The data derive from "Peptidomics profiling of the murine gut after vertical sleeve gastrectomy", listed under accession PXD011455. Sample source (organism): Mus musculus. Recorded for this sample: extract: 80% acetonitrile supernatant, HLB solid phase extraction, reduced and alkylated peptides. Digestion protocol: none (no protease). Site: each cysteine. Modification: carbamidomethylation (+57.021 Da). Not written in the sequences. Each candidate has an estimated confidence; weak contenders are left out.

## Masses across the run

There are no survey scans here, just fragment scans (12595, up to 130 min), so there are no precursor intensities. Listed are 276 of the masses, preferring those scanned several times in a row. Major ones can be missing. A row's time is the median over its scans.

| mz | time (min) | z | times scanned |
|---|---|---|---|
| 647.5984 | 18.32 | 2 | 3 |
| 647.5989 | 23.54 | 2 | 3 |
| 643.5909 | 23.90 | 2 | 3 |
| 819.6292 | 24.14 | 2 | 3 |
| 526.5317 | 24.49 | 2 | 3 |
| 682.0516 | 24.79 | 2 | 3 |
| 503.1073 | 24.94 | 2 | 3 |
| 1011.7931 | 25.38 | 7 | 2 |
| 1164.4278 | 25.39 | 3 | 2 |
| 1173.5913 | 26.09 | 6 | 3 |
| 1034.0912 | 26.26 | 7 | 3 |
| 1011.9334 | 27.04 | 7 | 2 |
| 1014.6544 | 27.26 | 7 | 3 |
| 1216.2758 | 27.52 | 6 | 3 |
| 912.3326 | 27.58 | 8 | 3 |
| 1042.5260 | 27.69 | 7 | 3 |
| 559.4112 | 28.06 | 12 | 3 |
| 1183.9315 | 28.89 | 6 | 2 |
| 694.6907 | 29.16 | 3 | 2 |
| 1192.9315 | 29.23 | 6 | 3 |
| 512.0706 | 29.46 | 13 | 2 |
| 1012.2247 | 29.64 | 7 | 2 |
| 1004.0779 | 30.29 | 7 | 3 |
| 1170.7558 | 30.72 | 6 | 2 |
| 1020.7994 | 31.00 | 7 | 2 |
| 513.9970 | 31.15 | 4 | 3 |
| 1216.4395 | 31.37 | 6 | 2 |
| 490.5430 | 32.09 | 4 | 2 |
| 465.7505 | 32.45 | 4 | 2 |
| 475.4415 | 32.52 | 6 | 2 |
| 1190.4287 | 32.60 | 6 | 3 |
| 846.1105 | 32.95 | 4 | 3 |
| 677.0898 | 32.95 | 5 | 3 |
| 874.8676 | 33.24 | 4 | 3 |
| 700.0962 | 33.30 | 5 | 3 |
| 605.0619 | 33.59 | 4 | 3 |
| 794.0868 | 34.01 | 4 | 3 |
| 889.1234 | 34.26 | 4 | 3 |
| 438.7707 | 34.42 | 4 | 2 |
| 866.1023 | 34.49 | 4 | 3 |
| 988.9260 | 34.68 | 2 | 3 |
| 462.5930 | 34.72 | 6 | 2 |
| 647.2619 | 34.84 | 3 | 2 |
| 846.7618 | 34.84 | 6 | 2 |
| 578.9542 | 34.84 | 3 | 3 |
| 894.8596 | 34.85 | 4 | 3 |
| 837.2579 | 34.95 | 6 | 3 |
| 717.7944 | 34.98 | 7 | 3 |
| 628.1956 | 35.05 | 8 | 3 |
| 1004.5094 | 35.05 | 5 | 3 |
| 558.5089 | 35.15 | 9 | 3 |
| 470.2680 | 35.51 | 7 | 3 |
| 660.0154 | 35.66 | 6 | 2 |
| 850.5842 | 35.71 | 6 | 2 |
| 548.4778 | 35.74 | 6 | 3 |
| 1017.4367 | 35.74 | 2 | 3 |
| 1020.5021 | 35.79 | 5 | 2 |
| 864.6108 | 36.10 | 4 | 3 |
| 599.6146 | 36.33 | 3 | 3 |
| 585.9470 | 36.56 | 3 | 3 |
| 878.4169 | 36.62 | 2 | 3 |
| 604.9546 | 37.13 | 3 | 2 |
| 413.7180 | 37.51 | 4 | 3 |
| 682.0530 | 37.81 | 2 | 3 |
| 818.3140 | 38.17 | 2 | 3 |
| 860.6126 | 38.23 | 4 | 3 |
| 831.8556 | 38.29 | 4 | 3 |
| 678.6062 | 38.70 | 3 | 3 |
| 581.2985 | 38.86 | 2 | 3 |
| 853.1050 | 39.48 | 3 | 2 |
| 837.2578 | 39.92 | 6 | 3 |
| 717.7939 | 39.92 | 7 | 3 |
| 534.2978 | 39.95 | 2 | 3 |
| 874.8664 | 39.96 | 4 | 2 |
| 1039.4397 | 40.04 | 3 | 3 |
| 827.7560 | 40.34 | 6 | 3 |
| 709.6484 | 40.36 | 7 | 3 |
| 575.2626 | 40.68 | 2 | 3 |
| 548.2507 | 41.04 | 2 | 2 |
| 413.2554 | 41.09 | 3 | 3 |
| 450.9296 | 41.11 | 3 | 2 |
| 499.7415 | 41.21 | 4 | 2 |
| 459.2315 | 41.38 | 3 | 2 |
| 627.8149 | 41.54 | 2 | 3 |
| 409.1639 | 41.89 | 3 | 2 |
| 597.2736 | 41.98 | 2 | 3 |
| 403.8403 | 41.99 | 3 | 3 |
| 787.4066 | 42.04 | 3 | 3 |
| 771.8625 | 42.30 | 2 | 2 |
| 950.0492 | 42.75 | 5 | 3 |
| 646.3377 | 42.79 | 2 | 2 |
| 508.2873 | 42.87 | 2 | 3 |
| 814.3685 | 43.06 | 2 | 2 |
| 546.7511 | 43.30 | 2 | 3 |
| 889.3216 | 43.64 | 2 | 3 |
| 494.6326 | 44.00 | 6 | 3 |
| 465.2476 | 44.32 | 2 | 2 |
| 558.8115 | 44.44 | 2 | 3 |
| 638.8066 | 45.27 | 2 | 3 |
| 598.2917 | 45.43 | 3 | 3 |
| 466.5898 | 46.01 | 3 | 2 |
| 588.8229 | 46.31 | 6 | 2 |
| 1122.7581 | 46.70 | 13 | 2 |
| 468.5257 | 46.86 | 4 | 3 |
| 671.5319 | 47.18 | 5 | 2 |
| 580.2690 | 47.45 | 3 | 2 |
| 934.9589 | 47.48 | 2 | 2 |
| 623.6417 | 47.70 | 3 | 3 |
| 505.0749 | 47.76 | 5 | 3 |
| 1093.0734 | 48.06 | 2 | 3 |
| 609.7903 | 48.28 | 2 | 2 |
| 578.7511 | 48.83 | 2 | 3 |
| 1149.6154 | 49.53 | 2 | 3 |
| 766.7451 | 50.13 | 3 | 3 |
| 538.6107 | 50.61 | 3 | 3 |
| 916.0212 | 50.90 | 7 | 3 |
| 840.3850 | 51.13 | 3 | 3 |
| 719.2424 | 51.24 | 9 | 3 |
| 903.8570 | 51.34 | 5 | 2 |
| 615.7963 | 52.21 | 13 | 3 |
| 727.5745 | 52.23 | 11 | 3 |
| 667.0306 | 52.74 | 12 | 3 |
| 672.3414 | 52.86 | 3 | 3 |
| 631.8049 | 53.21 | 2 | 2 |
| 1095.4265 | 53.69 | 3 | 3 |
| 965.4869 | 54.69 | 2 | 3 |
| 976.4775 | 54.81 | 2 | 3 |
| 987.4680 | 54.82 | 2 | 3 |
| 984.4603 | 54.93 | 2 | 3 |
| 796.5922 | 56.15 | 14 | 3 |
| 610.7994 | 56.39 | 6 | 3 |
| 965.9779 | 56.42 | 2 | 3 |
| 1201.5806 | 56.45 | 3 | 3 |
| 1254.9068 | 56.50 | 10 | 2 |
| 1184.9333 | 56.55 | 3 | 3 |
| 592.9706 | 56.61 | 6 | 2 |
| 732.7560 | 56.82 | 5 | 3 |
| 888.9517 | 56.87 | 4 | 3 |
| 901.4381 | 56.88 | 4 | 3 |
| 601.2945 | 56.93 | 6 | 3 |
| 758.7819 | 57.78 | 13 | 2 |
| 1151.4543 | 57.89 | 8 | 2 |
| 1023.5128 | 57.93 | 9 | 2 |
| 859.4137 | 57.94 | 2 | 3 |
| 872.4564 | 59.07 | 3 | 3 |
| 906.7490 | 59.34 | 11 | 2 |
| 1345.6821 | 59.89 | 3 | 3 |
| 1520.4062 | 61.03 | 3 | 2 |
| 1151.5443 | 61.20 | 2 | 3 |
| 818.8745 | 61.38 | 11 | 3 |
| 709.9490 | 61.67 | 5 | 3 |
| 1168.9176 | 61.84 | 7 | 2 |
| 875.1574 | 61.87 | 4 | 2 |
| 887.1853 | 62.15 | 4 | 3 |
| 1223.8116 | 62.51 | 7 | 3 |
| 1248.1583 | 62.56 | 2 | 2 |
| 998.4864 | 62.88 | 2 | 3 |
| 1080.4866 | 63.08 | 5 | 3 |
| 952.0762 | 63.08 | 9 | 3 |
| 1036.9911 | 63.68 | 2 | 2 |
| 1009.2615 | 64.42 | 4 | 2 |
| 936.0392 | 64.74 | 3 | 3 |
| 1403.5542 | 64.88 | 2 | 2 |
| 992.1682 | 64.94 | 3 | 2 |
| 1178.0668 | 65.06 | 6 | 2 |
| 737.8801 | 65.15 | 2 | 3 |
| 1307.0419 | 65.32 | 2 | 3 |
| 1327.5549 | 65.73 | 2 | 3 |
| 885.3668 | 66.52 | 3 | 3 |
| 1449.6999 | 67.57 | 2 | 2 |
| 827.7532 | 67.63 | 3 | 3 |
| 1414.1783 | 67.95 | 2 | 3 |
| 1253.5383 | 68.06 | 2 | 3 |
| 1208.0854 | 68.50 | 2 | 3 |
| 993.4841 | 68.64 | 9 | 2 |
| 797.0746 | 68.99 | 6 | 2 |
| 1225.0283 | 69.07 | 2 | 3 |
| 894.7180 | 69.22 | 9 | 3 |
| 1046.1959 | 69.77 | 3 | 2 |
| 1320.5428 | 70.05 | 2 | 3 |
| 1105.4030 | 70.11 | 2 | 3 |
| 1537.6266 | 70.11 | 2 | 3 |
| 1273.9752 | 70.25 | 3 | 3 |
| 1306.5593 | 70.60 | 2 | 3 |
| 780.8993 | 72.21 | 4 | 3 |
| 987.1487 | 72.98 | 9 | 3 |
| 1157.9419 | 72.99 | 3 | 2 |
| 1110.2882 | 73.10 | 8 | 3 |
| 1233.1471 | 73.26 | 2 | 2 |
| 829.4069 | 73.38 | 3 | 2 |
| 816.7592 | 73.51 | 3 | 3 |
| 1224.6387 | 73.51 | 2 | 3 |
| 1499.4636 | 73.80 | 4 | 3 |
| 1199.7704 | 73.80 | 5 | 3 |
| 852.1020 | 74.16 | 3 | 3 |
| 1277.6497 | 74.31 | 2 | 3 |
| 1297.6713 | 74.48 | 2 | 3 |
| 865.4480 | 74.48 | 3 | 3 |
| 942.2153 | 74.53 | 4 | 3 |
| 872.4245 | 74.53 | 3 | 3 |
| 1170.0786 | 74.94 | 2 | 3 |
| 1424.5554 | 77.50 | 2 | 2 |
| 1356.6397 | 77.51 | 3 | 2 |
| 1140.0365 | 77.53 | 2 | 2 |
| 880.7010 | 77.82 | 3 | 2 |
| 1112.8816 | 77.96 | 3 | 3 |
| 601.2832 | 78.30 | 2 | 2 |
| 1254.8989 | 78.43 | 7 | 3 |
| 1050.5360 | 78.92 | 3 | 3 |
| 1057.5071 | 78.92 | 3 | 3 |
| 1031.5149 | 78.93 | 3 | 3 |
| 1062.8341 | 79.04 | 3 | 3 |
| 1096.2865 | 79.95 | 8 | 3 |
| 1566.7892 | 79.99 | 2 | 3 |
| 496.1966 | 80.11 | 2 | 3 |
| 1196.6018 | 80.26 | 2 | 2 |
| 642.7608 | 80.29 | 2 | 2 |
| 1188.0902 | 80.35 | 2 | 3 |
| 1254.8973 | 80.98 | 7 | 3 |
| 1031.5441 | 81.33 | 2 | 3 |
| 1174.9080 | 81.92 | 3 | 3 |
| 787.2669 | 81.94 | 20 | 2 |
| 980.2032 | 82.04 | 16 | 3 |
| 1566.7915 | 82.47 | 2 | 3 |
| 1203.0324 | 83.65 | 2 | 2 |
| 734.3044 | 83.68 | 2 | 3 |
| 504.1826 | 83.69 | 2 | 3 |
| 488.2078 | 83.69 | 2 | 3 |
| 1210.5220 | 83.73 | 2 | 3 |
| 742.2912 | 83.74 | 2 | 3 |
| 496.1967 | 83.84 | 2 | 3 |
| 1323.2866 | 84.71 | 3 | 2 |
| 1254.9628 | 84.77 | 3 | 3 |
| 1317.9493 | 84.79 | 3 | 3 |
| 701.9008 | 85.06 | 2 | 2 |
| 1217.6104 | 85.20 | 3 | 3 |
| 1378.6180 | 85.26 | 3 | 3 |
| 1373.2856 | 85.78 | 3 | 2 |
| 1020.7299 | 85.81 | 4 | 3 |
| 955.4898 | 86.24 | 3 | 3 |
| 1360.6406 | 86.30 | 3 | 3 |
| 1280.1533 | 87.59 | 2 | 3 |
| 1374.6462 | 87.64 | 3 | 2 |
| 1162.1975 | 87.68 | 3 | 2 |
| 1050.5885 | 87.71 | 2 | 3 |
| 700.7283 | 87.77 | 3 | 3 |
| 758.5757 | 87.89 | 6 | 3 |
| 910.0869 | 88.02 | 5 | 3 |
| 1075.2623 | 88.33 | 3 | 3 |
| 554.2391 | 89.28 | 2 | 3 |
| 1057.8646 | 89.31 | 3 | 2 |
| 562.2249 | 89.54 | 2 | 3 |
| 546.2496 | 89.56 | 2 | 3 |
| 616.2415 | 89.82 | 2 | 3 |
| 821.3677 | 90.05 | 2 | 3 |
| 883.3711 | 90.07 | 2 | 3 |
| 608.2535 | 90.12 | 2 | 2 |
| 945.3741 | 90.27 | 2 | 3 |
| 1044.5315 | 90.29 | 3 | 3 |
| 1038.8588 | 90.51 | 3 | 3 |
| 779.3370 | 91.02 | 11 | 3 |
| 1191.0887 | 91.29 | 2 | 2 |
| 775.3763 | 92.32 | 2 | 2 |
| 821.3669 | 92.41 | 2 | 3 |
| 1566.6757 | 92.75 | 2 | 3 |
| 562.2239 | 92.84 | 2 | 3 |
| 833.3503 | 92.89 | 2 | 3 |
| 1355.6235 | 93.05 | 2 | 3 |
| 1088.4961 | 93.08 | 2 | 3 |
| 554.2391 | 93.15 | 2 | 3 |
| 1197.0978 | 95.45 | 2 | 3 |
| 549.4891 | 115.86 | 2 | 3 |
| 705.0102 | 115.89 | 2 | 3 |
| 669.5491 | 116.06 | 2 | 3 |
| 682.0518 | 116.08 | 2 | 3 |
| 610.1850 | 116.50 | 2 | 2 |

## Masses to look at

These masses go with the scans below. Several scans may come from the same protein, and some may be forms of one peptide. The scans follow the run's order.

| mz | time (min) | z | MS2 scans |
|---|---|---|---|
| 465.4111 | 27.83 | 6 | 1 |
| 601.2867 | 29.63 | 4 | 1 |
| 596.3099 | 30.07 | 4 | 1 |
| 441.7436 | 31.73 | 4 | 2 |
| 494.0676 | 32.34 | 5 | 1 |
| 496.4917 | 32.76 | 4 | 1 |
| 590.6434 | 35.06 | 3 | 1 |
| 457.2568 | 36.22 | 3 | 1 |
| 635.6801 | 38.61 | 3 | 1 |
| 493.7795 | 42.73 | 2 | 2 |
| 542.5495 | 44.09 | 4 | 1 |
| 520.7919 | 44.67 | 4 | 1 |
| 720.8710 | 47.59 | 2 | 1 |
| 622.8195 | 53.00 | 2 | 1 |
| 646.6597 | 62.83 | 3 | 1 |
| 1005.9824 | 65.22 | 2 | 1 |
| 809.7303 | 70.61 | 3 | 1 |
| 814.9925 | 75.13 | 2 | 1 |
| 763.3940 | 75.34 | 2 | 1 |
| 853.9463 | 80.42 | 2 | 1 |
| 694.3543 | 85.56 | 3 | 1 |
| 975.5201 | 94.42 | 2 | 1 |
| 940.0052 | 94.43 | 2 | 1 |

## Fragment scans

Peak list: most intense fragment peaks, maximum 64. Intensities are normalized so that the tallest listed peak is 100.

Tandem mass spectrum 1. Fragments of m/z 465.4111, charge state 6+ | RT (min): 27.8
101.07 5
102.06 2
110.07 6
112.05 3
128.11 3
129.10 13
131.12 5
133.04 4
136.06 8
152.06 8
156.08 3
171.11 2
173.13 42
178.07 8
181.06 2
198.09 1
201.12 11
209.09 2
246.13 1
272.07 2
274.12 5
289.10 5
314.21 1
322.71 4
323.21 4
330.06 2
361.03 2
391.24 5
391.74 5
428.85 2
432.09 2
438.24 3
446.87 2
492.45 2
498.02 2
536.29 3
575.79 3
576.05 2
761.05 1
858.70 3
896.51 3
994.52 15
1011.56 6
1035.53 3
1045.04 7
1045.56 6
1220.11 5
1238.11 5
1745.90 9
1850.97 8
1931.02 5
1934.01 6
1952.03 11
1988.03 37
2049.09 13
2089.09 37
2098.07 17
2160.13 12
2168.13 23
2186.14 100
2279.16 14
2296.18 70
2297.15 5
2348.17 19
Best match: TVLCQPTGGKARLTEGCSFRRKQH
Match probability: 90%
Source protein: Small ribosomal subunit protein eS27 (Rps27, Q6ZWU9) (or a close relative)
Labelled peaks: 156.08: y1, 1745.90: y14, 1931.02: y16, 1988.03: y17, 994.52: y17^2+, 2089.09: y18, 1045.04: y18^2+, 2186.14: y19, 201.12: b2, 314.21: b3, 2168.13: y19-18, 2296.18: y20-18, 2297.15: y20-17, 173.13: a2, 246.13: internal-LC-28, 274.12: internal-LC, 289.10: internal-CQ, 101.07: Q immonium, 102.06: E immonium, 110.07: H immonium, 133.04: C(cam) immonium

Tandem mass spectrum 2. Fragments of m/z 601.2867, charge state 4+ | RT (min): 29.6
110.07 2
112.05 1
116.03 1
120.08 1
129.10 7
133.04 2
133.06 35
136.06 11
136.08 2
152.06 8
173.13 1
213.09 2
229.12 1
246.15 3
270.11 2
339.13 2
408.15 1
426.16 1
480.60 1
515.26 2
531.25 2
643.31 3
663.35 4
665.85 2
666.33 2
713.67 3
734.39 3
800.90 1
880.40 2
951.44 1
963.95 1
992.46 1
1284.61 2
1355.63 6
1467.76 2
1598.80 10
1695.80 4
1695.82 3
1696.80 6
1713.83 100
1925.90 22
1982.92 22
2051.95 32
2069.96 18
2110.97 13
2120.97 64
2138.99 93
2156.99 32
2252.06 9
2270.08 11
Best match: RESAAQKFQRQHMDPDGSSIN
Match probability: 99%
Source protein: Ribonuclease pancreatic (Rnase1, P00683)
Labelled peaks: 133.06: y1, 246.15: y2, 515.26: b5, 643.31: b6, 665.85: b11^2+, 1467.76: b12, 734.39: b12^2+, 1598.80: b13, 1713.83: b14, 1925.90: b16, 1982.92: b17, 2069.96: b18, 2156.99: b19, 2270.08: b20, 116.03: y1-17, 229.12: y2-17, 1695.82: b14-18, 1696.80: b14-17, 2051.95: b18-18, 2138.99: b19-18, 2252.06: b20-18, 213.09: internal-DP, 270.11: internal-PDG, 110.07: H immonium, 120.08: F immonium

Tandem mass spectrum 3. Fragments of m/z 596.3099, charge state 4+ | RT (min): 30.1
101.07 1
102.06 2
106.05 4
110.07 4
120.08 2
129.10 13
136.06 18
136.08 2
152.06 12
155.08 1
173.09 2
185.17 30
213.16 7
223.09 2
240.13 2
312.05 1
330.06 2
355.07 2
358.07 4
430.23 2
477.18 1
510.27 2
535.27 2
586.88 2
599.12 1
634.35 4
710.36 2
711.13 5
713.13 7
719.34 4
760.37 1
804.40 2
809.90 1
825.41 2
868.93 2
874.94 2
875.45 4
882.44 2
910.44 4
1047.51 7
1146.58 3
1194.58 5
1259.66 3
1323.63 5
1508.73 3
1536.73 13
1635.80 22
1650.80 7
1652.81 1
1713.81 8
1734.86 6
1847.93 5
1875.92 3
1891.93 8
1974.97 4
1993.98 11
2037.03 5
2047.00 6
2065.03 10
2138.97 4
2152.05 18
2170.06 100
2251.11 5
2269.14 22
Best match: LVSEARKNSHHFENVVKETAS
Match probability: 90%
Source protein: Gamma-glutamyl hydrolase (Ggh, Q9Z0L8)
Labelled peaks: 106.05: y1, 535.27: y5, 634.35: y6, 2170.06: y19, 2269.14: y20, 213.16: b2, 1259.66: b11, 825.41: b14^2+, 874.94: b15^2+, 1847.93: b16, 2065.03: y18-18, 2152.05: y19-18, 2251.11: y20-18, 185.17: a2, 155.08: internal-TA-18, 173.09: internal-TA, 430.23: internal-KETA, 102.06: E immonium, 110.07: H immonium, 120.08: F immonium

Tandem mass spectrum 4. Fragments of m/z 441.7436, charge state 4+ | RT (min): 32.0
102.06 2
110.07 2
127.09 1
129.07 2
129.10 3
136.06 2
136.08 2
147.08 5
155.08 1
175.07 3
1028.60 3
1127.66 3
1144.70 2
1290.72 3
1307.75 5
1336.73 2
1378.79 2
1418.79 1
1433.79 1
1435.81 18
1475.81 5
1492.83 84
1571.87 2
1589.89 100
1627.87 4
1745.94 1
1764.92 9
Best match: SSPGGAYVTRSSAVRLR
Match probability: 90%
Source protein: Vimentin (Vim, P20152)
Labelled peaks: 1144.70: y10, 1307.75: y11, 1378.79: y12, 1435.81: y13, 1492.83: y14, 1589.89: y15, 175.07: b2, 1028.60: y9-17, 1127.66: y10-17, 1290.72: y11-17, 1418.79: y13-17, 1475.81: y14-17, 1571.87: y15-18, 147.08: a2, 127.09: internal-PG-28, 129.07: internal-GA, 155.08: internal-PG, 136.08: Y immonium

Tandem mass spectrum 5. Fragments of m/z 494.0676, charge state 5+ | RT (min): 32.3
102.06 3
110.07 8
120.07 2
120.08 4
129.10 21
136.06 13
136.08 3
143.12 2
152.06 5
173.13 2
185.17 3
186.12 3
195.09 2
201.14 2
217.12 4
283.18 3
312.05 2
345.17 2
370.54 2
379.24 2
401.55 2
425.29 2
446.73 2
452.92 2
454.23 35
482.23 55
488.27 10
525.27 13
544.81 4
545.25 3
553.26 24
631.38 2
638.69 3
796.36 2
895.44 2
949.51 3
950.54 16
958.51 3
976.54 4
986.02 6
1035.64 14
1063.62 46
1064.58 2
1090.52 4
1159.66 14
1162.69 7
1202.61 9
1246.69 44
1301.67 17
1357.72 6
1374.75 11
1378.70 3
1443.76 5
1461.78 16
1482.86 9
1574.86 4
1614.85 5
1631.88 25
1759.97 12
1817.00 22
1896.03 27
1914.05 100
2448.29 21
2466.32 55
Best match: GRMHAPGKGLSQSALPYRRSVPT
Match probability: 98%
Source protein: Small ribosomal subunit protein uS15 (Rps13, P62301)
Labelled peaks: 120.07: y1, 217.12: y2, 488.27: y8^2+, 544.81: y9^2+, 1159.66: y10, 1246.69: y11, 1374.75: y12, 1461.78: y13, 1574.86: y14, 1631.88: y15, 1759.97: y16, 1817.00: y17, 1914.05: y18, 638.69: y18^3+, 345.17: b3, 482.23: b4, 553.26: b5, 446.73: b9^2+, 1378.70: b14, 102.06: y1-18, 958.51: y8-17, 1357.72: y12-17, 1443.76: y13-18, 1614.85: y15-17, 1896.03: y18-18, 1202.61: b12-18, 454.23: a4, 525.27: a5, 2466.32: precursor, 186.12: internal-GK, 283.18: internal-PGK, 110.07: H immonium, 136.08: Y immonium

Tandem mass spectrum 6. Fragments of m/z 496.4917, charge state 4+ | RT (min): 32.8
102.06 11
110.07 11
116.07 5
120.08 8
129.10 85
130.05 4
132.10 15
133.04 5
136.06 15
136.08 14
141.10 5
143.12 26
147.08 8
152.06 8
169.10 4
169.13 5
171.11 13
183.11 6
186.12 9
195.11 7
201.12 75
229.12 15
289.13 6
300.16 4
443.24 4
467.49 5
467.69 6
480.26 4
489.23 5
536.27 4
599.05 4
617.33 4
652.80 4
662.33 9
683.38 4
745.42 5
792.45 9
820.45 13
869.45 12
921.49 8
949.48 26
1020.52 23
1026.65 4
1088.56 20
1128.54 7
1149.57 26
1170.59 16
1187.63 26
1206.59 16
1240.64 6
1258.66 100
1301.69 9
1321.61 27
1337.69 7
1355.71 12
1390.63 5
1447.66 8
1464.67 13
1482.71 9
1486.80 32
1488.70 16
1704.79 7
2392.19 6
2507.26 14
Best match: GLLQRDHEAEGDSGKEEL
Match probability: 99%
Source protein: Endoplasmic reticulum resident protein 27 (Erp27, Q9D8U3)
Labelled peaks: 132.10: y1, 662.33: y6, 171.11: b2, 683.38: b6, 820.45: b7, 949.48: b8, 1020.52: b9, 1149.57: b10, 1206.59: b11, 1321.61: b12, 489.23: b14^3+, 652.80: b12-17^2+, 1390.63: b13-18, 1447.66: b14-18, 1704.79: b16-18, 143.12: a2, 792.45: a7, 921.49: a8, 102.06: E immonium, 110.07: H immonium

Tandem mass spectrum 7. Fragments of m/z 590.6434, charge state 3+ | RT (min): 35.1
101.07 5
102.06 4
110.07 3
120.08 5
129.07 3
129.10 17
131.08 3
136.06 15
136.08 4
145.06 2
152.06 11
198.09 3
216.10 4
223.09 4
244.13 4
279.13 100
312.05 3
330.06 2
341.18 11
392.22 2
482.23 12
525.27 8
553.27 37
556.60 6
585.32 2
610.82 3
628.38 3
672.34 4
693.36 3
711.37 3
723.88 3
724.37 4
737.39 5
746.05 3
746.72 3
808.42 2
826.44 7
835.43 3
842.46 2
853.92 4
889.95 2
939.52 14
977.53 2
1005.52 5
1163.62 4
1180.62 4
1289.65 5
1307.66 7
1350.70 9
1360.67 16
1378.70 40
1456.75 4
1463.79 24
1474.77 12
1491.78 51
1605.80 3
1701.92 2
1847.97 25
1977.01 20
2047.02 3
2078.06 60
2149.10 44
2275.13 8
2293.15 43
Against scan 5, this peptide measures about 696.39 Da lighter. The peaks in common include scan 5's b4, b5 and b14.
Best match: GRMHAPGKGLSQSALPY
Match probability: 99%
Source protein: Small ribosomal subunit protein uS15 (Rps13, P62301)
Labelled peaks: 279.13: y2, 392.22: y3, 482.23: b4, 553.27: b5, 835.43: b8, 1005.52: b10, 610.82: b12^2+, 1307.66: b13, 1378.70: b14, 1491.78: b15, 1289.65: b13-18, 1360.67: b14-18, 1474.77: b15-17, 737.39: b15-18^2+, 525.27: a5, 1350.70: a14, 1463.79: a15, 198.09: internal-SQ-18, 216.10: internal-SQ, 101.07: Q immonium, 110.07: H immonium, 136.08: Y immonium

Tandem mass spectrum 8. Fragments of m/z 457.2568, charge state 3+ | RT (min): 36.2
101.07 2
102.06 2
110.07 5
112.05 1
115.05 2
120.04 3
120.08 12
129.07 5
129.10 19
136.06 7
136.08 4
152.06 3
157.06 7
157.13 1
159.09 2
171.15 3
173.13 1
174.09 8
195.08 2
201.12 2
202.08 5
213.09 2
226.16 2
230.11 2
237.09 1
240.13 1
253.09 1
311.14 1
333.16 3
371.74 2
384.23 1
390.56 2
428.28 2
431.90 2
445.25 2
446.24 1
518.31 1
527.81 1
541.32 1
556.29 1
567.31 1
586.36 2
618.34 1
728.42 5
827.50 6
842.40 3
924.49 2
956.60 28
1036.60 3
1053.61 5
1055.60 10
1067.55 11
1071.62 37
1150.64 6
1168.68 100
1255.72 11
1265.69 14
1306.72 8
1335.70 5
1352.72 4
Best match: NSPDTLRQGRLL
Match probability: 99%
Source protein: Chymotrypsin-like elastase family member 2A (Cela2a, P05208)
Labelled peaks: 586.36: y5, 371.74: y6^2+, 428.28: y7^2+, 956.60: y8, 1071.62: y9, 1168.68: y10, 1255.72: y11, 202.08: b2, 1053.61: y9-18, 174.09: a2, 213.09: internal-PD, 101.07: Q immonium

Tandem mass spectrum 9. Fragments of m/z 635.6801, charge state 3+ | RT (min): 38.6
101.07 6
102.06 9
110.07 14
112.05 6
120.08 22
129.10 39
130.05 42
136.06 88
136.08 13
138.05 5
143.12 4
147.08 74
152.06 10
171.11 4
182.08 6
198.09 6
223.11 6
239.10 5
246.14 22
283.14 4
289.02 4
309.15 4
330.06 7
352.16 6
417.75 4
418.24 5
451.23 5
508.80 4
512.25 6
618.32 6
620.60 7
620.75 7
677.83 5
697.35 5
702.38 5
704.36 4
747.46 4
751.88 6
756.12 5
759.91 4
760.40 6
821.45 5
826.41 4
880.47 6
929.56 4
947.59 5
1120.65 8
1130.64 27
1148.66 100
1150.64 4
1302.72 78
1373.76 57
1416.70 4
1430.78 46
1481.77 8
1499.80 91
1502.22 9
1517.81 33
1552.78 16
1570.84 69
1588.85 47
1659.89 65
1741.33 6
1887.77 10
Best match: RVLLGAHSLSNPGAGSAAVQ
Match probability: 99%
Source protein: Chymotrypsin-like elastase family member 2A (Cela2a, P05208)
Labelled peaks: 147.08: y1, 246.14: y2, 747.46: b7, 417.75: b8^2+, 947.59: b9, 1148.66: b11, 1302.72: b13, 1373.76: b14, 1430.78: b15, 1517.81: b16, 1588.85: b17, 1659.89: b18, 130.05: y1-17, 120.08: b2-17^2+, 929.56: b9-18, 508.80: b10-18^2+, 1130.64: b11-18, 1499.80: b16-18, 1570.84: b17-18, 821.45: b18-18^2+, 1120.65: a11, 143.12: internal-LG-28, 171.11: internal-LG, 283.14: internal-PGAG, 101.07: Q immonium, 110.07: H immonium

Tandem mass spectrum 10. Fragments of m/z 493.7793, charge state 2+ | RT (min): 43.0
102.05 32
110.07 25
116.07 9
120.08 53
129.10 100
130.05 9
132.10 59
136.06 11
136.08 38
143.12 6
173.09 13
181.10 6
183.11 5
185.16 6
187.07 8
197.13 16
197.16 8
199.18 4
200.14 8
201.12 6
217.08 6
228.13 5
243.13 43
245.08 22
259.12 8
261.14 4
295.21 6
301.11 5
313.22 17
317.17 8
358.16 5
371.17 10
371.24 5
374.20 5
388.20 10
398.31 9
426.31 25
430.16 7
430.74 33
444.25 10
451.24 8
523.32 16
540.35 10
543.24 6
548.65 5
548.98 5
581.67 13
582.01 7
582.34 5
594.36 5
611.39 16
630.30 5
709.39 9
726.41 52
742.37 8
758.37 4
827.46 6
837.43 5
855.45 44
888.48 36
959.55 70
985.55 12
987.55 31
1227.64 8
Best match: KALINADEL
Match probability: 99%
Source protein: Spectrin alpha chain, non-erythrocytic 1 (Sptan1, P16546)
Labelled peaks: 132.10: y1, 261.14: y2, 200.14: b2, 313.22: b3, 426.31: b4, 540.35: b5, 611.39: b6, 726.41: b7, 855.45: b8, 243.13: y2-18, 358.16: y3-18, 543.24: y5-18, 183.11: b2-17, 295.21: b3-18, 523.32: b5-17, 594.36: b6-17, 709.39: b7-17, 398.31: a4, 827.46: a8, 301.11: internal-NAD, 430.16: internal-NADE, 102.05: E immonium

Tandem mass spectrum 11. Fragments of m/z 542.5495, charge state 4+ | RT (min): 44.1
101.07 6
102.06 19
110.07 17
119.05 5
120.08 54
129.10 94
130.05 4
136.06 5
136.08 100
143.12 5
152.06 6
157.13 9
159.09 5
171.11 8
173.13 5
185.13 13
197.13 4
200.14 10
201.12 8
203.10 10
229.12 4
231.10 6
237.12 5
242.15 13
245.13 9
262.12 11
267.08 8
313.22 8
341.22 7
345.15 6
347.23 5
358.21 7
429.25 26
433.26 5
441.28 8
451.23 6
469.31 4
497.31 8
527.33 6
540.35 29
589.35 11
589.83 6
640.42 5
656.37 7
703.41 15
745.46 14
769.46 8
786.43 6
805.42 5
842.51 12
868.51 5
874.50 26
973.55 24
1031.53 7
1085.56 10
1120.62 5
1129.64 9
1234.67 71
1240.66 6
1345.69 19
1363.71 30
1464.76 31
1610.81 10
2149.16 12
Best match: AKLGAVYTEGGFVEGVNKKLS
Match probability: 99%
Source protein: Bile salt-activated lipase (Cel, Q64285)
Labelled peaks: 347.23: y3, 197.13: y5^3+, 745.46: y7, 874.50: y8, 973.55: y9, 1120.62: y10, 1234.67: y12, 1363.71: y13, 1464.76: y14, 200.14: b2, 313.22: b3, 441.28: b5, 540.35: b6, 703.41: b7, 201.12: y2-18, 1345.69: y13-18, 1610.81: y15-17, 805.42: y15-18^2+, 143.12: internal-LG-28, 171.11: internal-LG, 203.10: internal-TE-28, 229.12: internal-VE, 231.10: internal-TE, 242.15: internal-LGA, 262.12: internal-GGF, 341.22: internal-LGAV, 102.06: E immonium, 120.08: F immonium, 136.08: Y immonium

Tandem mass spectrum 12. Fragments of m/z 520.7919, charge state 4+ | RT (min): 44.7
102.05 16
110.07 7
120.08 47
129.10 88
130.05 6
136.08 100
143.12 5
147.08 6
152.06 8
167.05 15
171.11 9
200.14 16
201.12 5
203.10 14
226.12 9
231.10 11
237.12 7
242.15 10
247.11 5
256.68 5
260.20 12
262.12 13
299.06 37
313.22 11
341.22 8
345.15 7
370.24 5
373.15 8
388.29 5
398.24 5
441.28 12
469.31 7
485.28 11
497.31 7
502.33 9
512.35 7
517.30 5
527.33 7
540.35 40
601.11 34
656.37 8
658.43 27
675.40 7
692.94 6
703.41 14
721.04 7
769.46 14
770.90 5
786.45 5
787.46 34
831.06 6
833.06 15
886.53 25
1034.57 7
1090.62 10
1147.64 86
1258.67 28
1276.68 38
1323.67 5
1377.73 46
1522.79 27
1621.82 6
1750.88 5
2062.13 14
Relative to scan 11, the neutral mass is about 87.03 Da lighter. Shared peaks include that scan's b2, b3, b5, b6 and b7. Shifted by that mass: scan 11's y3 to 260.20 (y2 here), y7 to 658.43 (y6 here), y8 to 787.46 (y7 here), y9 to 886.53 (y8 here), y12 to 1147.64 (y11 here).
Best match: AKLGAVYTEGGFVEGVNKKL
Match probability: 99%
Source protein: Bile salt-activated lipase (Cel, Q64285)
Labelled peaks: 260.20: y2, 388.29: y3, 502.33: y4, 658.43: y6, 787.46: y7, 886.53: y8, 517.30: y9^2+, 1090.62: y10, 1147.64: y11, 1276.68: y12, 1377.73: y13, 770.90: y14^2+, 200.14: b2, 313.22: b3, 441.28: b5, 540.35: b6, 703.41: b7, 769.46: y7-18, 1258.67: y12-18, 1522.79: y14-18, 1750.88: y17-17, 786.45: b8-18, 512.35: a6, 143.12: internal-LG-28, 171.11: internal-LG, 203.10: internal-TE-28, 231.10: internal-TE, 242.15: internal-LGA, 262.12: internal-GGF, 341.22: internal-LGAV, 102.05: E immonium, 120.08: F immonium, 136.08: Y immonium

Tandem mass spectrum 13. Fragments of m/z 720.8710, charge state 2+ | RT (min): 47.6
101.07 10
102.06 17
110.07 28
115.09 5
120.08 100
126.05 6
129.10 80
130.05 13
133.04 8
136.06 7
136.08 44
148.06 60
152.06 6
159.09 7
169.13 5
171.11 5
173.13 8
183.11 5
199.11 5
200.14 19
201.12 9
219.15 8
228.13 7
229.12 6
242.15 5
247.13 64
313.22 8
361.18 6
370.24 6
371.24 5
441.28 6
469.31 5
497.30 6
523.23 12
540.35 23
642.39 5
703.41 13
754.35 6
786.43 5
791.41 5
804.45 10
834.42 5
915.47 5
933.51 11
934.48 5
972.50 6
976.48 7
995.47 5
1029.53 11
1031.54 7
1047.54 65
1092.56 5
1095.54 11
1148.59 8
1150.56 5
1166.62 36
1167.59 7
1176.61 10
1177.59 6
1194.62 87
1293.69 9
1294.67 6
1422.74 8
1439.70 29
Compared with scan 12, the neutral mass is about 639.41 Da lighter. Recurring here: scan 12's b2, b3, b5, b6 and b7.
Best match: AKLGAVYTEGGFVE
Match probability: 99%
Source protein: Bile salt-activated lipase (Cel, Q64285)
Labelled peaks: 148.06: y1, 247.13: y2, 200.14: b2, 313.22: b3, 370.24: b4, 441.28: b5, 540.35: b6, 703.41: b7, 804.45: b8, 1047.54: b11, 1194.62: b12, 1293.69: b13, 130.05: y1-18, 229.12: y2-18, 183.11: b2-17, 972.50: b10-18, 1029.53: b11-18, 1176.61: b12-18, 1177.59: b12-17, 1166.62: a12, 171.11: internal-LG, 228.13: internal-GAV, 242.15: internal-LGA, 361.18: internal-GGFV, 102.06: E immonium, 120.08: F immonium, 136.08: Y immonium

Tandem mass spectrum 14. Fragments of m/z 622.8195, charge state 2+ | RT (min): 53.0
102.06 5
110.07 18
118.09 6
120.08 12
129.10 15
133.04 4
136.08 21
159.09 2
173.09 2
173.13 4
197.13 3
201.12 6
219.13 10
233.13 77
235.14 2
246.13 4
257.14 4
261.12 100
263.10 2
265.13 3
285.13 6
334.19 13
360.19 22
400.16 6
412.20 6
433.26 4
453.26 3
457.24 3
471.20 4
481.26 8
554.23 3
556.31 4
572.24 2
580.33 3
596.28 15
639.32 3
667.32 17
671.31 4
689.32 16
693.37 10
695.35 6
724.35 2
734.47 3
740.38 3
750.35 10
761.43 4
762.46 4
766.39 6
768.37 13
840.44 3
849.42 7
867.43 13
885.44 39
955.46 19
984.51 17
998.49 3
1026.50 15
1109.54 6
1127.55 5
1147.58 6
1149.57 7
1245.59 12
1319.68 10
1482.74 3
Best match: PYVPVHFDATV
Match probability: 99%
Source protein: Ribonuclease pancreatic (Rnase1, P00683)
Labelled peaks: 118.09: y1, 219.13: y2, 689.32: y6, 885.44: y8, 984.51: y9, 1147.58: y10, 261.12: b2, 360.19: b3, 457.24: b4, 556.31: b5, 693.37: b6, 840.44: b7, 955.46: b8, 1026.50: b9, 1127.55: b10, 201.12: y2-18, 671.31: y6-18, 867.43: y8-18, 1109.54: b10-18, 233.13: a2, 173.09: internal-AT, 197.13: internal-VP, 257.14: internal-HF-28, 263.10: internal-FD, 285.13: internal-HF, 334.19: internal-PVH, 400.16: internal-HFD, 433.26: internal-VPVH, 471.20: internal-HFDA, 481.26: internal-PVHF, 596.28: internal-PVHFD, 667.32: internal-PVHFDA, 110.07: H immonium, 120.08: F immonium, 136.08: Y immonium

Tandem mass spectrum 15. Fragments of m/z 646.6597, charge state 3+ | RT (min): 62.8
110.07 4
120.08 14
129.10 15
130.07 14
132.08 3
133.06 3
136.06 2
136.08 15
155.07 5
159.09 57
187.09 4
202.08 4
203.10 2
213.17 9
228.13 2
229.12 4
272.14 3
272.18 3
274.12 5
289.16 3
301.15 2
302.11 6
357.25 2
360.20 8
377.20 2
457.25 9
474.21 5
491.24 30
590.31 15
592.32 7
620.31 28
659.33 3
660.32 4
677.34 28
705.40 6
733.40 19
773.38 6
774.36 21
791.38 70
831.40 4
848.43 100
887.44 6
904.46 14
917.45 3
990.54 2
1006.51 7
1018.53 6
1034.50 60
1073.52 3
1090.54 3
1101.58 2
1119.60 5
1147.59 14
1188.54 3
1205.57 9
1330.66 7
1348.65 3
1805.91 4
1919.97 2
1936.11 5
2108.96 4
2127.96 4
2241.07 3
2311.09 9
Best match: RVSNYIDWINSVMARN
Match probability: 99%
Source protein: Chymotrypsin-like elastase family member 2A (Cela2a, P05208)
Labelled peaks: 133.06: y1, 289.16: y2, 360.20: y3, 491.24: y4, 590.31: y5, 677.34: y6, 791.38: y7, 904.46: y8, 1090.54: y9, 1205.57: y10, 457.25: b4, 620.31: b5, 733.40: b6, 848.43: b7, 1034.50: b8, 1147.59: b9, 1805.91: b15, 272.14: y2-17, 474.21: y4-17, 659.33: y6-18, 660.32: y6-17, 773.38: y7-18, 774.36: y7-17, 887.44: y8-17, 1073.52: y9-17, 1188.54: y10-17, 120.08: b2-17^2+, 831.40: b7-17, 1330.66: b11-18, 592.32: a5, 705.40: a6, 1006.51: a8, 1119.60: a9, 202.08: internal-SN, 228.13: internal-IN, 229.12: internal-ID, 274.12: internal-DW-28, 301.15: internal-VSN, 302.11: internal-DW, 136.08: Y immonium, 159.09: W immonium

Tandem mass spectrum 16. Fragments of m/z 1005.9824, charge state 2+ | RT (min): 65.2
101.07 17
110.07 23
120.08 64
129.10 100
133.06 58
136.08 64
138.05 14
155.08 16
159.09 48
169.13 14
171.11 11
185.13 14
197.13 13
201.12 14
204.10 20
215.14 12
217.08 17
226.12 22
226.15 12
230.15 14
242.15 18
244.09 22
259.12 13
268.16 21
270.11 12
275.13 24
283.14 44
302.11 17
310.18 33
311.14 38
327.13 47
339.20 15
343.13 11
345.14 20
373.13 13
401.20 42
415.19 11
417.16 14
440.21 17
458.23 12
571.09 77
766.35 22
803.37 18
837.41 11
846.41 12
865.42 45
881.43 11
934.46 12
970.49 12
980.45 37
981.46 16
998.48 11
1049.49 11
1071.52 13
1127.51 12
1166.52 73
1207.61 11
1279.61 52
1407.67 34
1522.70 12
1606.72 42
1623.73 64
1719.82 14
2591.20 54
Best match: TKVCNYVDWIQDTIAAN
Match probability: 98%
Source protein: Trypsin-5 (Try5, Q9QUK9)
Labelled peaks: 133.06: y1, 275.13: y3, 230.15: b2, 766.35: b6, 865.42: b7, 980.45: b8, 1166.52: b9, 1279.61: b10, 1407.67: b11, 1522.70: b12, 1623.73: b13, 1606.72: b13-17, 803.37: b13-18^2+, 327.13: internal-QDT-18, 345.14: internal-QDT, 401.20: internal-DTIA, 415.19: internal-DWI, 458.23: internal-IQDT, 101.07: Q immonium, 136.08: Y immonium, 159.09: W immonium

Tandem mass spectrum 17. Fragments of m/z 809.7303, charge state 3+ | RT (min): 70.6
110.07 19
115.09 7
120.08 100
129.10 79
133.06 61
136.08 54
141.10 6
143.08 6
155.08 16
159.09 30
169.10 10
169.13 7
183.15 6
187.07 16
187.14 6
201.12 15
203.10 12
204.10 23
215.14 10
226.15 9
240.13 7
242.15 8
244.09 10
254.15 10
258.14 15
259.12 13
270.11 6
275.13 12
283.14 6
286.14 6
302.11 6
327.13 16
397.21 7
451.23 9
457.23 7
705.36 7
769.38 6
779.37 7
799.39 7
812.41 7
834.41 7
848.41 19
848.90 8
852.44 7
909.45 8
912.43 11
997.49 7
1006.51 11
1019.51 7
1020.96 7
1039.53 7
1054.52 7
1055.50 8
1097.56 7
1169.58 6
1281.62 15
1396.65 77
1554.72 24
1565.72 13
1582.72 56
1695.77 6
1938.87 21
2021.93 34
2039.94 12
Compared with scan 16, the neutral mass is about 416.22 Da heavier. Shared peaks include scan 16's y1 and y3. Moved by the same mass: that scan's b7 to 1281.62 (b11 here), b8 to 1396.65 (b12 here), b9 to 1582.72 (b13 here), b13 to 2039.94 (b17 here).
Best match: PGVYTKVCNYVDWIQDTIAAN
Match probability: 99%
Source protein: Trypsin-5 (Try5, Q9QUK9)
Labelled peaks: 133.06: y1, 204.10: y2, 275.13: y3, 155.08: b2, 254.15: b3, 1019.51: b9, 1281.62: b11, 1396.65: b12, 1582.72: b13, 848.41: b14^2+, 912.43: b15^2+, 1938.87: b16, 2039.94: b17, 187.07: y2-17, 1565.72: b13-17, 2021.93: b17-18, 226.15: a3, 115.09: internal-AA-28, 143.08: internal-AA, 187.14: internal-TI-28, 215.14: internal-TI, 242.15: internal-IQ, 244.09: internal-QD, 302.11: internal-DW, 136.08: Y immonium, 159.09: W immonium

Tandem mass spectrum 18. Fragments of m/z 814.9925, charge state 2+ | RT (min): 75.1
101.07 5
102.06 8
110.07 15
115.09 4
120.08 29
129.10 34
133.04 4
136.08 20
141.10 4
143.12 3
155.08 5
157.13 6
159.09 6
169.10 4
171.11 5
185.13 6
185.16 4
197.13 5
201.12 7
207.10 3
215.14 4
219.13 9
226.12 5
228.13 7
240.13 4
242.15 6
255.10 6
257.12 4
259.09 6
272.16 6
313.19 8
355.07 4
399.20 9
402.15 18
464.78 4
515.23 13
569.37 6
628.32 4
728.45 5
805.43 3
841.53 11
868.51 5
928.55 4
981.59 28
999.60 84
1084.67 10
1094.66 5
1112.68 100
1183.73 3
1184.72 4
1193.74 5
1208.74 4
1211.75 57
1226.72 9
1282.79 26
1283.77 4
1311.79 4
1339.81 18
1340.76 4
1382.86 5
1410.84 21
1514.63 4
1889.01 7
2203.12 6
Best match: MIRTLLLSALVAGALS
Match probability: 99%
Source protein: Chymotrypsin-like elastase family member 2A (Cela2a, P05208)
Labelled peaks: 219.13: y2, 728.45: b6, 841.53: b7, 464.78: b8^2+, 999.60: b9, 1112.68: b10, 1211.75: b11, 1282.79: b12, 1339.81: b13, 1410.84: b14, 201.12: y2-18, 272.16: y3-18, 981.59: b9-18, 1094.66: b10-18, 1193.74: b11-18, 143.12: internal-VA-28, 157.13: internal-AL-28, 171.11: internal-VA, 185.13: internal-AL, 197.13: internal-TL-18, 215.14: internal-TL, 228.13: internal-VAG, 242.15: internal-GAL, 313.19: internal-AGAL

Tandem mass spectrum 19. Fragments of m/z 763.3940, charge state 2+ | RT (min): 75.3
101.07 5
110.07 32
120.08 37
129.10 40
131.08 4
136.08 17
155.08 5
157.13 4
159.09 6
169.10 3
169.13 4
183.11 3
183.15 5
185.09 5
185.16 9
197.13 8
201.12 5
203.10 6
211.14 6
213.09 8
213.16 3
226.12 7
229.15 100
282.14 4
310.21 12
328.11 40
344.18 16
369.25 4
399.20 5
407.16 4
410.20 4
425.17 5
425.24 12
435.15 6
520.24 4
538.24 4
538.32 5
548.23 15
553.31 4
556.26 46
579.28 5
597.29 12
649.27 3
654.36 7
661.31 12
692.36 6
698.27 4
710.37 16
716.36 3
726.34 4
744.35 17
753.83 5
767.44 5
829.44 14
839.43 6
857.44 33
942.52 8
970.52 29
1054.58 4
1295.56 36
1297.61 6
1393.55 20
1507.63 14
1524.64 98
Best match: IPVIDGDFIPDDPI
Match probability: 99%
Source protein: Bile salt-activated lipase (Cel, Q64285)
Labelled peaks: 229.15: y2, 344.18: y3, 556.26: y5, 211.14: b2, 310.21: b3, 538.32: b5, 710.37: b7, 857.44: b8, 970.52: b9, 538.24: y5-18, 692.36: b7-18, 839.43: b8-18, 183.15: a2, 829.44: a8, 942.52: a9, 328.11: internal-PDD, 425.17: internal-PDDP, 425.24: internal-PVID, 435.15: internal-DGDF, 597.29: internal-PVIDGD, 120.08: F immonium

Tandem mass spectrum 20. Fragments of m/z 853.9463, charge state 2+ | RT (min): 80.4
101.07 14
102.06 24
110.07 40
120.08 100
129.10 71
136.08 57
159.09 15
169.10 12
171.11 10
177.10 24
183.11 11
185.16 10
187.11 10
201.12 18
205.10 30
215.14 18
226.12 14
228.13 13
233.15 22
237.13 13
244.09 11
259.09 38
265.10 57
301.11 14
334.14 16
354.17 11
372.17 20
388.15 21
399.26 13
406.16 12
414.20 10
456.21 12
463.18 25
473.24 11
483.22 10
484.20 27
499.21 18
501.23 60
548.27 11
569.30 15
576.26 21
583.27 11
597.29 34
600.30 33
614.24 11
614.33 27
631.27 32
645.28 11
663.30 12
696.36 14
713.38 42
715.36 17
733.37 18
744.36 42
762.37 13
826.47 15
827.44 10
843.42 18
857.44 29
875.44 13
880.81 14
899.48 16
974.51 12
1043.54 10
Best match: GFEELSVLVSGENLLT
Match probability: 99%
Source protein: Gamma-glutamyl hydrolase (Ggh, Q9Z0L8)
Labelled peaks: 233.15: y2, 733.37: y7, 205.10: b2, 334.14: b3, 463.18: b4, 576.26: b5, 663.30: b6, 762.37: b7, 875.44: b8, 974.51: b9, 102.06: y1-18, 215.14: y2-18, 715.36: y7-18, 645.28: b6-18, 744.36: b7-18, 857.44: b8-18, 1043.54: b10-18, 177.10: a2, 548.27: a5, 301.11: internal-GEN, 354.17: internal-EEL-18, 372.17: internal-EEL, 388.15: internal-SGEN, 399.26: internal-SVLV, 406.16: internal-FEE, 414.20: internal-GENL, 120.08: F immonium

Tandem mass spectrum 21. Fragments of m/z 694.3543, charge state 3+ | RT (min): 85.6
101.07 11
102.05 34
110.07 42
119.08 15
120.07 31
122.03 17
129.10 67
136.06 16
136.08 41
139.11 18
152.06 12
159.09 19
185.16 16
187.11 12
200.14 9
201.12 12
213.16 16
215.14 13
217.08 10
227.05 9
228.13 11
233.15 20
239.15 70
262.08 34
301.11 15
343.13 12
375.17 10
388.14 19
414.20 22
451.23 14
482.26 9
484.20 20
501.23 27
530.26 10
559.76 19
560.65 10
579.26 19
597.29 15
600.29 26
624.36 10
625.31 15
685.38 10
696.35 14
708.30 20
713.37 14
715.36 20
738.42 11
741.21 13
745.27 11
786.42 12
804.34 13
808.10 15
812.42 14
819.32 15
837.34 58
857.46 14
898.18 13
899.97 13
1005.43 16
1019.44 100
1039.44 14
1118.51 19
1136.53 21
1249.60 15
Relative to scan 20, this peptide measures about 374.16 Da heavier. The peaks in common include that scan's y2. Shifted by that mass: scan 20's b2 to 579.26 (b5 here), b3 to 708.30 (b6 here), b4 to 837.34 (b7 here), b7 to 1136.53 (b10 here), b8 to 1249.60 (b11 here).
Best match: TCLGFEELSVLVSGENLLT
Match probability: 99%
Source protein: Gamma-glutamyl hydrolase (Ggh, Q9Z0L8)
Labelled peaks: 120.07: y1, 233.15: y2, 262.08: b2, 375.17: b3, 579.26: b5, 708.30: b6, 837.34: b7, 1136.53: b10, 1249.60: b11, 102.05: y1-18, 215.14: y2-18, 715.36: y7-18, 819.32: b7-18, 1019.44: b9-18, 1118.51: b10-18, 301.11: internal-GEN, 388.14: internal-SGEN, 414.20: internal-GENL

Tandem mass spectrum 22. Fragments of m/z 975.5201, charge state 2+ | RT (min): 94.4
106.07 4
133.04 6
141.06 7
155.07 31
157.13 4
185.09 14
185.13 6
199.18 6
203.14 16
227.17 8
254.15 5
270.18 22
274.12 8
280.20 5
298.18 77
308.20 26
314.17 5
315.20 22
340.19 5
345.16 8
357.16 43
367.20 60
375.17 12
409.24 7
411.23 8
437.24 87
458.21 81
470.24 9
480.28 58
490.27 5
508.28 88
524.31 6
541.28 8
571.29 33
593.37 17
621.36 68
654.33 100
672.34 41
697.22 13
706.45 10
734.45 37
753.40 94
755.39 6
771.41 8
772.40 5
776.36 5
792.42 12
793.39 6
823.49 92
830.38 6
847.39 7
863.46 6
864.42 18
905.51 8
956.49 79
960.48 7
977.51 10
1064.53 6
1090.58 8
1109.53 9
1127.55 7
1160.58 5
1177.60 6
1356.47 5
Best match: (ac)-AALCLTVNAGNPPLEALLA
Match probability: 99%
Source protein: Bifunctional glutamate/proline--tRNA ligase (Eprs1, Q8CGC7)
Labelled peaks: 203.14: y2, 823.49: y8, 185.09: b2, 298.18: b3, 458.21: b4, 571.29: b5, 672.34: b6, 771.41: b7, 956.49: b9, 1127.55: b11, 185.13: y2-18, 654.33: b6-18, 753.40: b7-18, 270.18: a3, 199.18: internal-LL-28, 227.17: internal-LL, 274.12: internal-LC, 308.20: internal-PPL, 314.17: internal-LEA, 340.19: internal-PLE, 345.16: internal-ALC, 357.16: internal-CLT-18, 375.17: internal-CLT, 411.23: internal-PLEA, 437.24: internal-PPLE, 508.28: internal-PPLEA, 524.31: internal-PLEAL, 621.36: internal-PPLEAL, 133.04: C(cam) immonium

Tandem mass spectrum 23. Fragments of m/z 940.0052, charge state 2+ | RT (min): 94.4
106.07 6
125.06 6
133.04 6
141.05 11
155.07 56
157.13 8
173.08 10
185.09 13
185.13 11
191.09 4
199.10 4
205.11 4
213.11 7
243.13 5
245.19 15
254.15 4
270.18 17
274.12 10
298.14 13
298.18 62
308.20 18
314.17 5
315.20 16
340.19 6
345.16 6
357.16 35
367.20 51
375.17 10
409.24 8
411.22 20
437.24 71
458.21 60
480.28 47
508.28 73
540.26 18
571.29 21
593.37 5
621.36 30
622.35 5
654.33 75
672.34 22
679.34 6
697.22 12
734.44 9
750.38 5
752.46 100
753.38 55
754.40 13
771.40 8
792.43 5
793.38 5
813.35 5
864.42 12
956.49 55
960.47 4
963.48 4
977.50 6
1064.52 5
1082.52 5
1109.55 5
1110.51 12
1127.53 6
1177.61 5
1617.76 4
Compared with scan 22, this peptide measures about 71.03 Da lighter. The peaks in common include scan 22's b2, b3, b4, b5, b6, b7 and b9. Shifted by that mass: that scan's y8 to 752.46 (y7 here).
Best match: (ac)-AALCLTVNAGNPPLEALL
Match probability: 99%
Source protein: Bifunctional glutamate/proline--tRNA ligase (Eprs1, Q8CGC7)
Labelled peaks: 245.19: y2, 752.46: y7, 185.09: b2, 298.18: b3, 458.21: b4, 571.29: b5, 672.34: b6, 771.40: b7, 956.49: b9, 734.44: y7-18, 654.33: b6-18, 1109.55: b11-18, 1110.51: b11-17, 270.18: a3, 157.13: internal-AL-28, 185.13: internal-AL, 243.13: internal-LE, 274.12: internal-LC, 308.20: internal-PPL, 314.17: internal-LEA, 340.19: internal-PLE, 345.16: internal-ALC, 357.16: internal-CLT-18, 375.17: internal-CLT, 411.22: internal-PLEA, 437.24: internal-PPLE, 508.28: internal-PPLEA, 621.36: internal-PPLEAL, 133.04: C(cam) immonium

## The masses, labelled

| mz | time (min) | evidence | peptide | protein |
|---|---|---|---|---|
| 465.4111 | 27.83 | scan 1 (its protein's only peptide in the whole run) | TVLCQPTGGKARLTEGCSFRRKQH | Rps27 (or a close relative) (rests on one peptide) |
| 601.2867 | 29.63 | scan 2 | RESAAQKFQRQHMDPDGSSIN | Rnase1 |
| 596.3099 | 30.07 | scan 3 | LVSEARKNSHHFENVVKETAS | Ggh |
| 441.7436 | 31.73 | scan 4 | SSPGGAYVTRSSAVRLR | Vim |
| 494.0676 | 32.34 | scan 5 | GRMHAPGKGLSQSALPYRRSVPT | Rps13 |
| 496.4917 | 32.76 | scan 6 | GLLQRDHEAEGDSGKEEL | Erp27 |
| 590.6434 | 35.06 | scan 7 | GRMHAPGKGLSQSALPY | Rps13 |
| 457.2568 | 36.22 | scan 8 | NSPDTLRQGRLL | Cela2a |
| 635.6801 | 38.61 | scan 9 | RVLLGAHSLSNPGAGSAAVQ | Cela2a |
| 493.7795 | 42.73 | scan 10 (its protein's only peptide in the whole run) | KALINADEL | Sptan1 (rests on one peptide) |
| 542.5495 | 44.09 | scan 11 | AKLGAVYTEGGFVEGVNKKLS | Cel |
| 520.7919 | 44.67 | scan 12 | AKLGAVYTEGGFVEGVNKKL | Cel |
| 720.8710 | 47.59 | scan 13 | AKLGAVYTEGGFVE | Cel |
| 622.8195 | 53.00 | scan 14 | PYVPVHFDATV | Rnase1 |
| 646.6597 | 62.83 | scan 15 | RVSNYIDWINSVMARN | Cela2a |
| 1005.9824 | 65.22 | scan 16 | TKVCNYVDWIQDTIAAN | Try5 |
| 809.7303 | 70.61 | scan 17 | PGVYTKVCNYVDWIQDTIAAN | Try5 |
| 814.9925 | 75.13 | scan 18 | MIRTLLLSALVAGALS | Cela2a |
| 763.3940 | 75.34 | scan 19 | IPVIDGDFIPDDPI | Cel |
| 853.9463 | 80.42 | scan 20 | GFEELSVLVSGENLLT | Ggh |
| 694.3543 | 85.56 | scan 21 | TCLGFEELSVLVSGENLLT | Ggh |
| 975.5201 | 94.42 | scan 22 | (ac)-AALCLTVNAGNPPLEALLA | Eprs1 |
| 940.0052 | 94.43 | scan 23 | (ac)-AALCLTVNAGNPPLEALL | Eprs1 |

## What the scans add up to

- Scans 2 and 14: 2 peptides of Ribonuclease pancreatic (Rnase1, P00683). These scans cover residues 26-46 and 139-149 of its 149 residues.
- Scans 3, 20 and 21: 3 peptides of Gamma-glutamyl hydrolase (Ggh, Q9Z0L8). These scans cover residues 132-150 and 274-294 of its 317 residues.
- Scans 5 and 7: 2 peptides of Small ribosomal subunit protein uS15 (Rps13, P62301). These scans cover residues 2-24 of its 151 residues.
- Scans 8, 9, 15 and 18: 4 peptides of Chymotrypsin-like elastase family member 2A (Cela2a, P05208). These scans cover residues 1-16, 84-103, 170-181 and 256-271 of its 271 residues.
- Scans 11, 12, 13 and 19: 4 peptides of Bile salt-activated lipase (Cel, Q64285). These scans cover residues 21-41 and 308-321 of its 599 residues.
- Scans 16 and 17: 2 peptides of Trypsin-5 (Try5, Q9QUK9). These scans cover residues 226-246 of its 246 residues.
- Scans 22 and 23: 2 peptides of Bifunctional glutamate/proline--tRNA ligase (Eprs1, Q8CGC7). These scans cover residues 2-20 of its 1512 residues.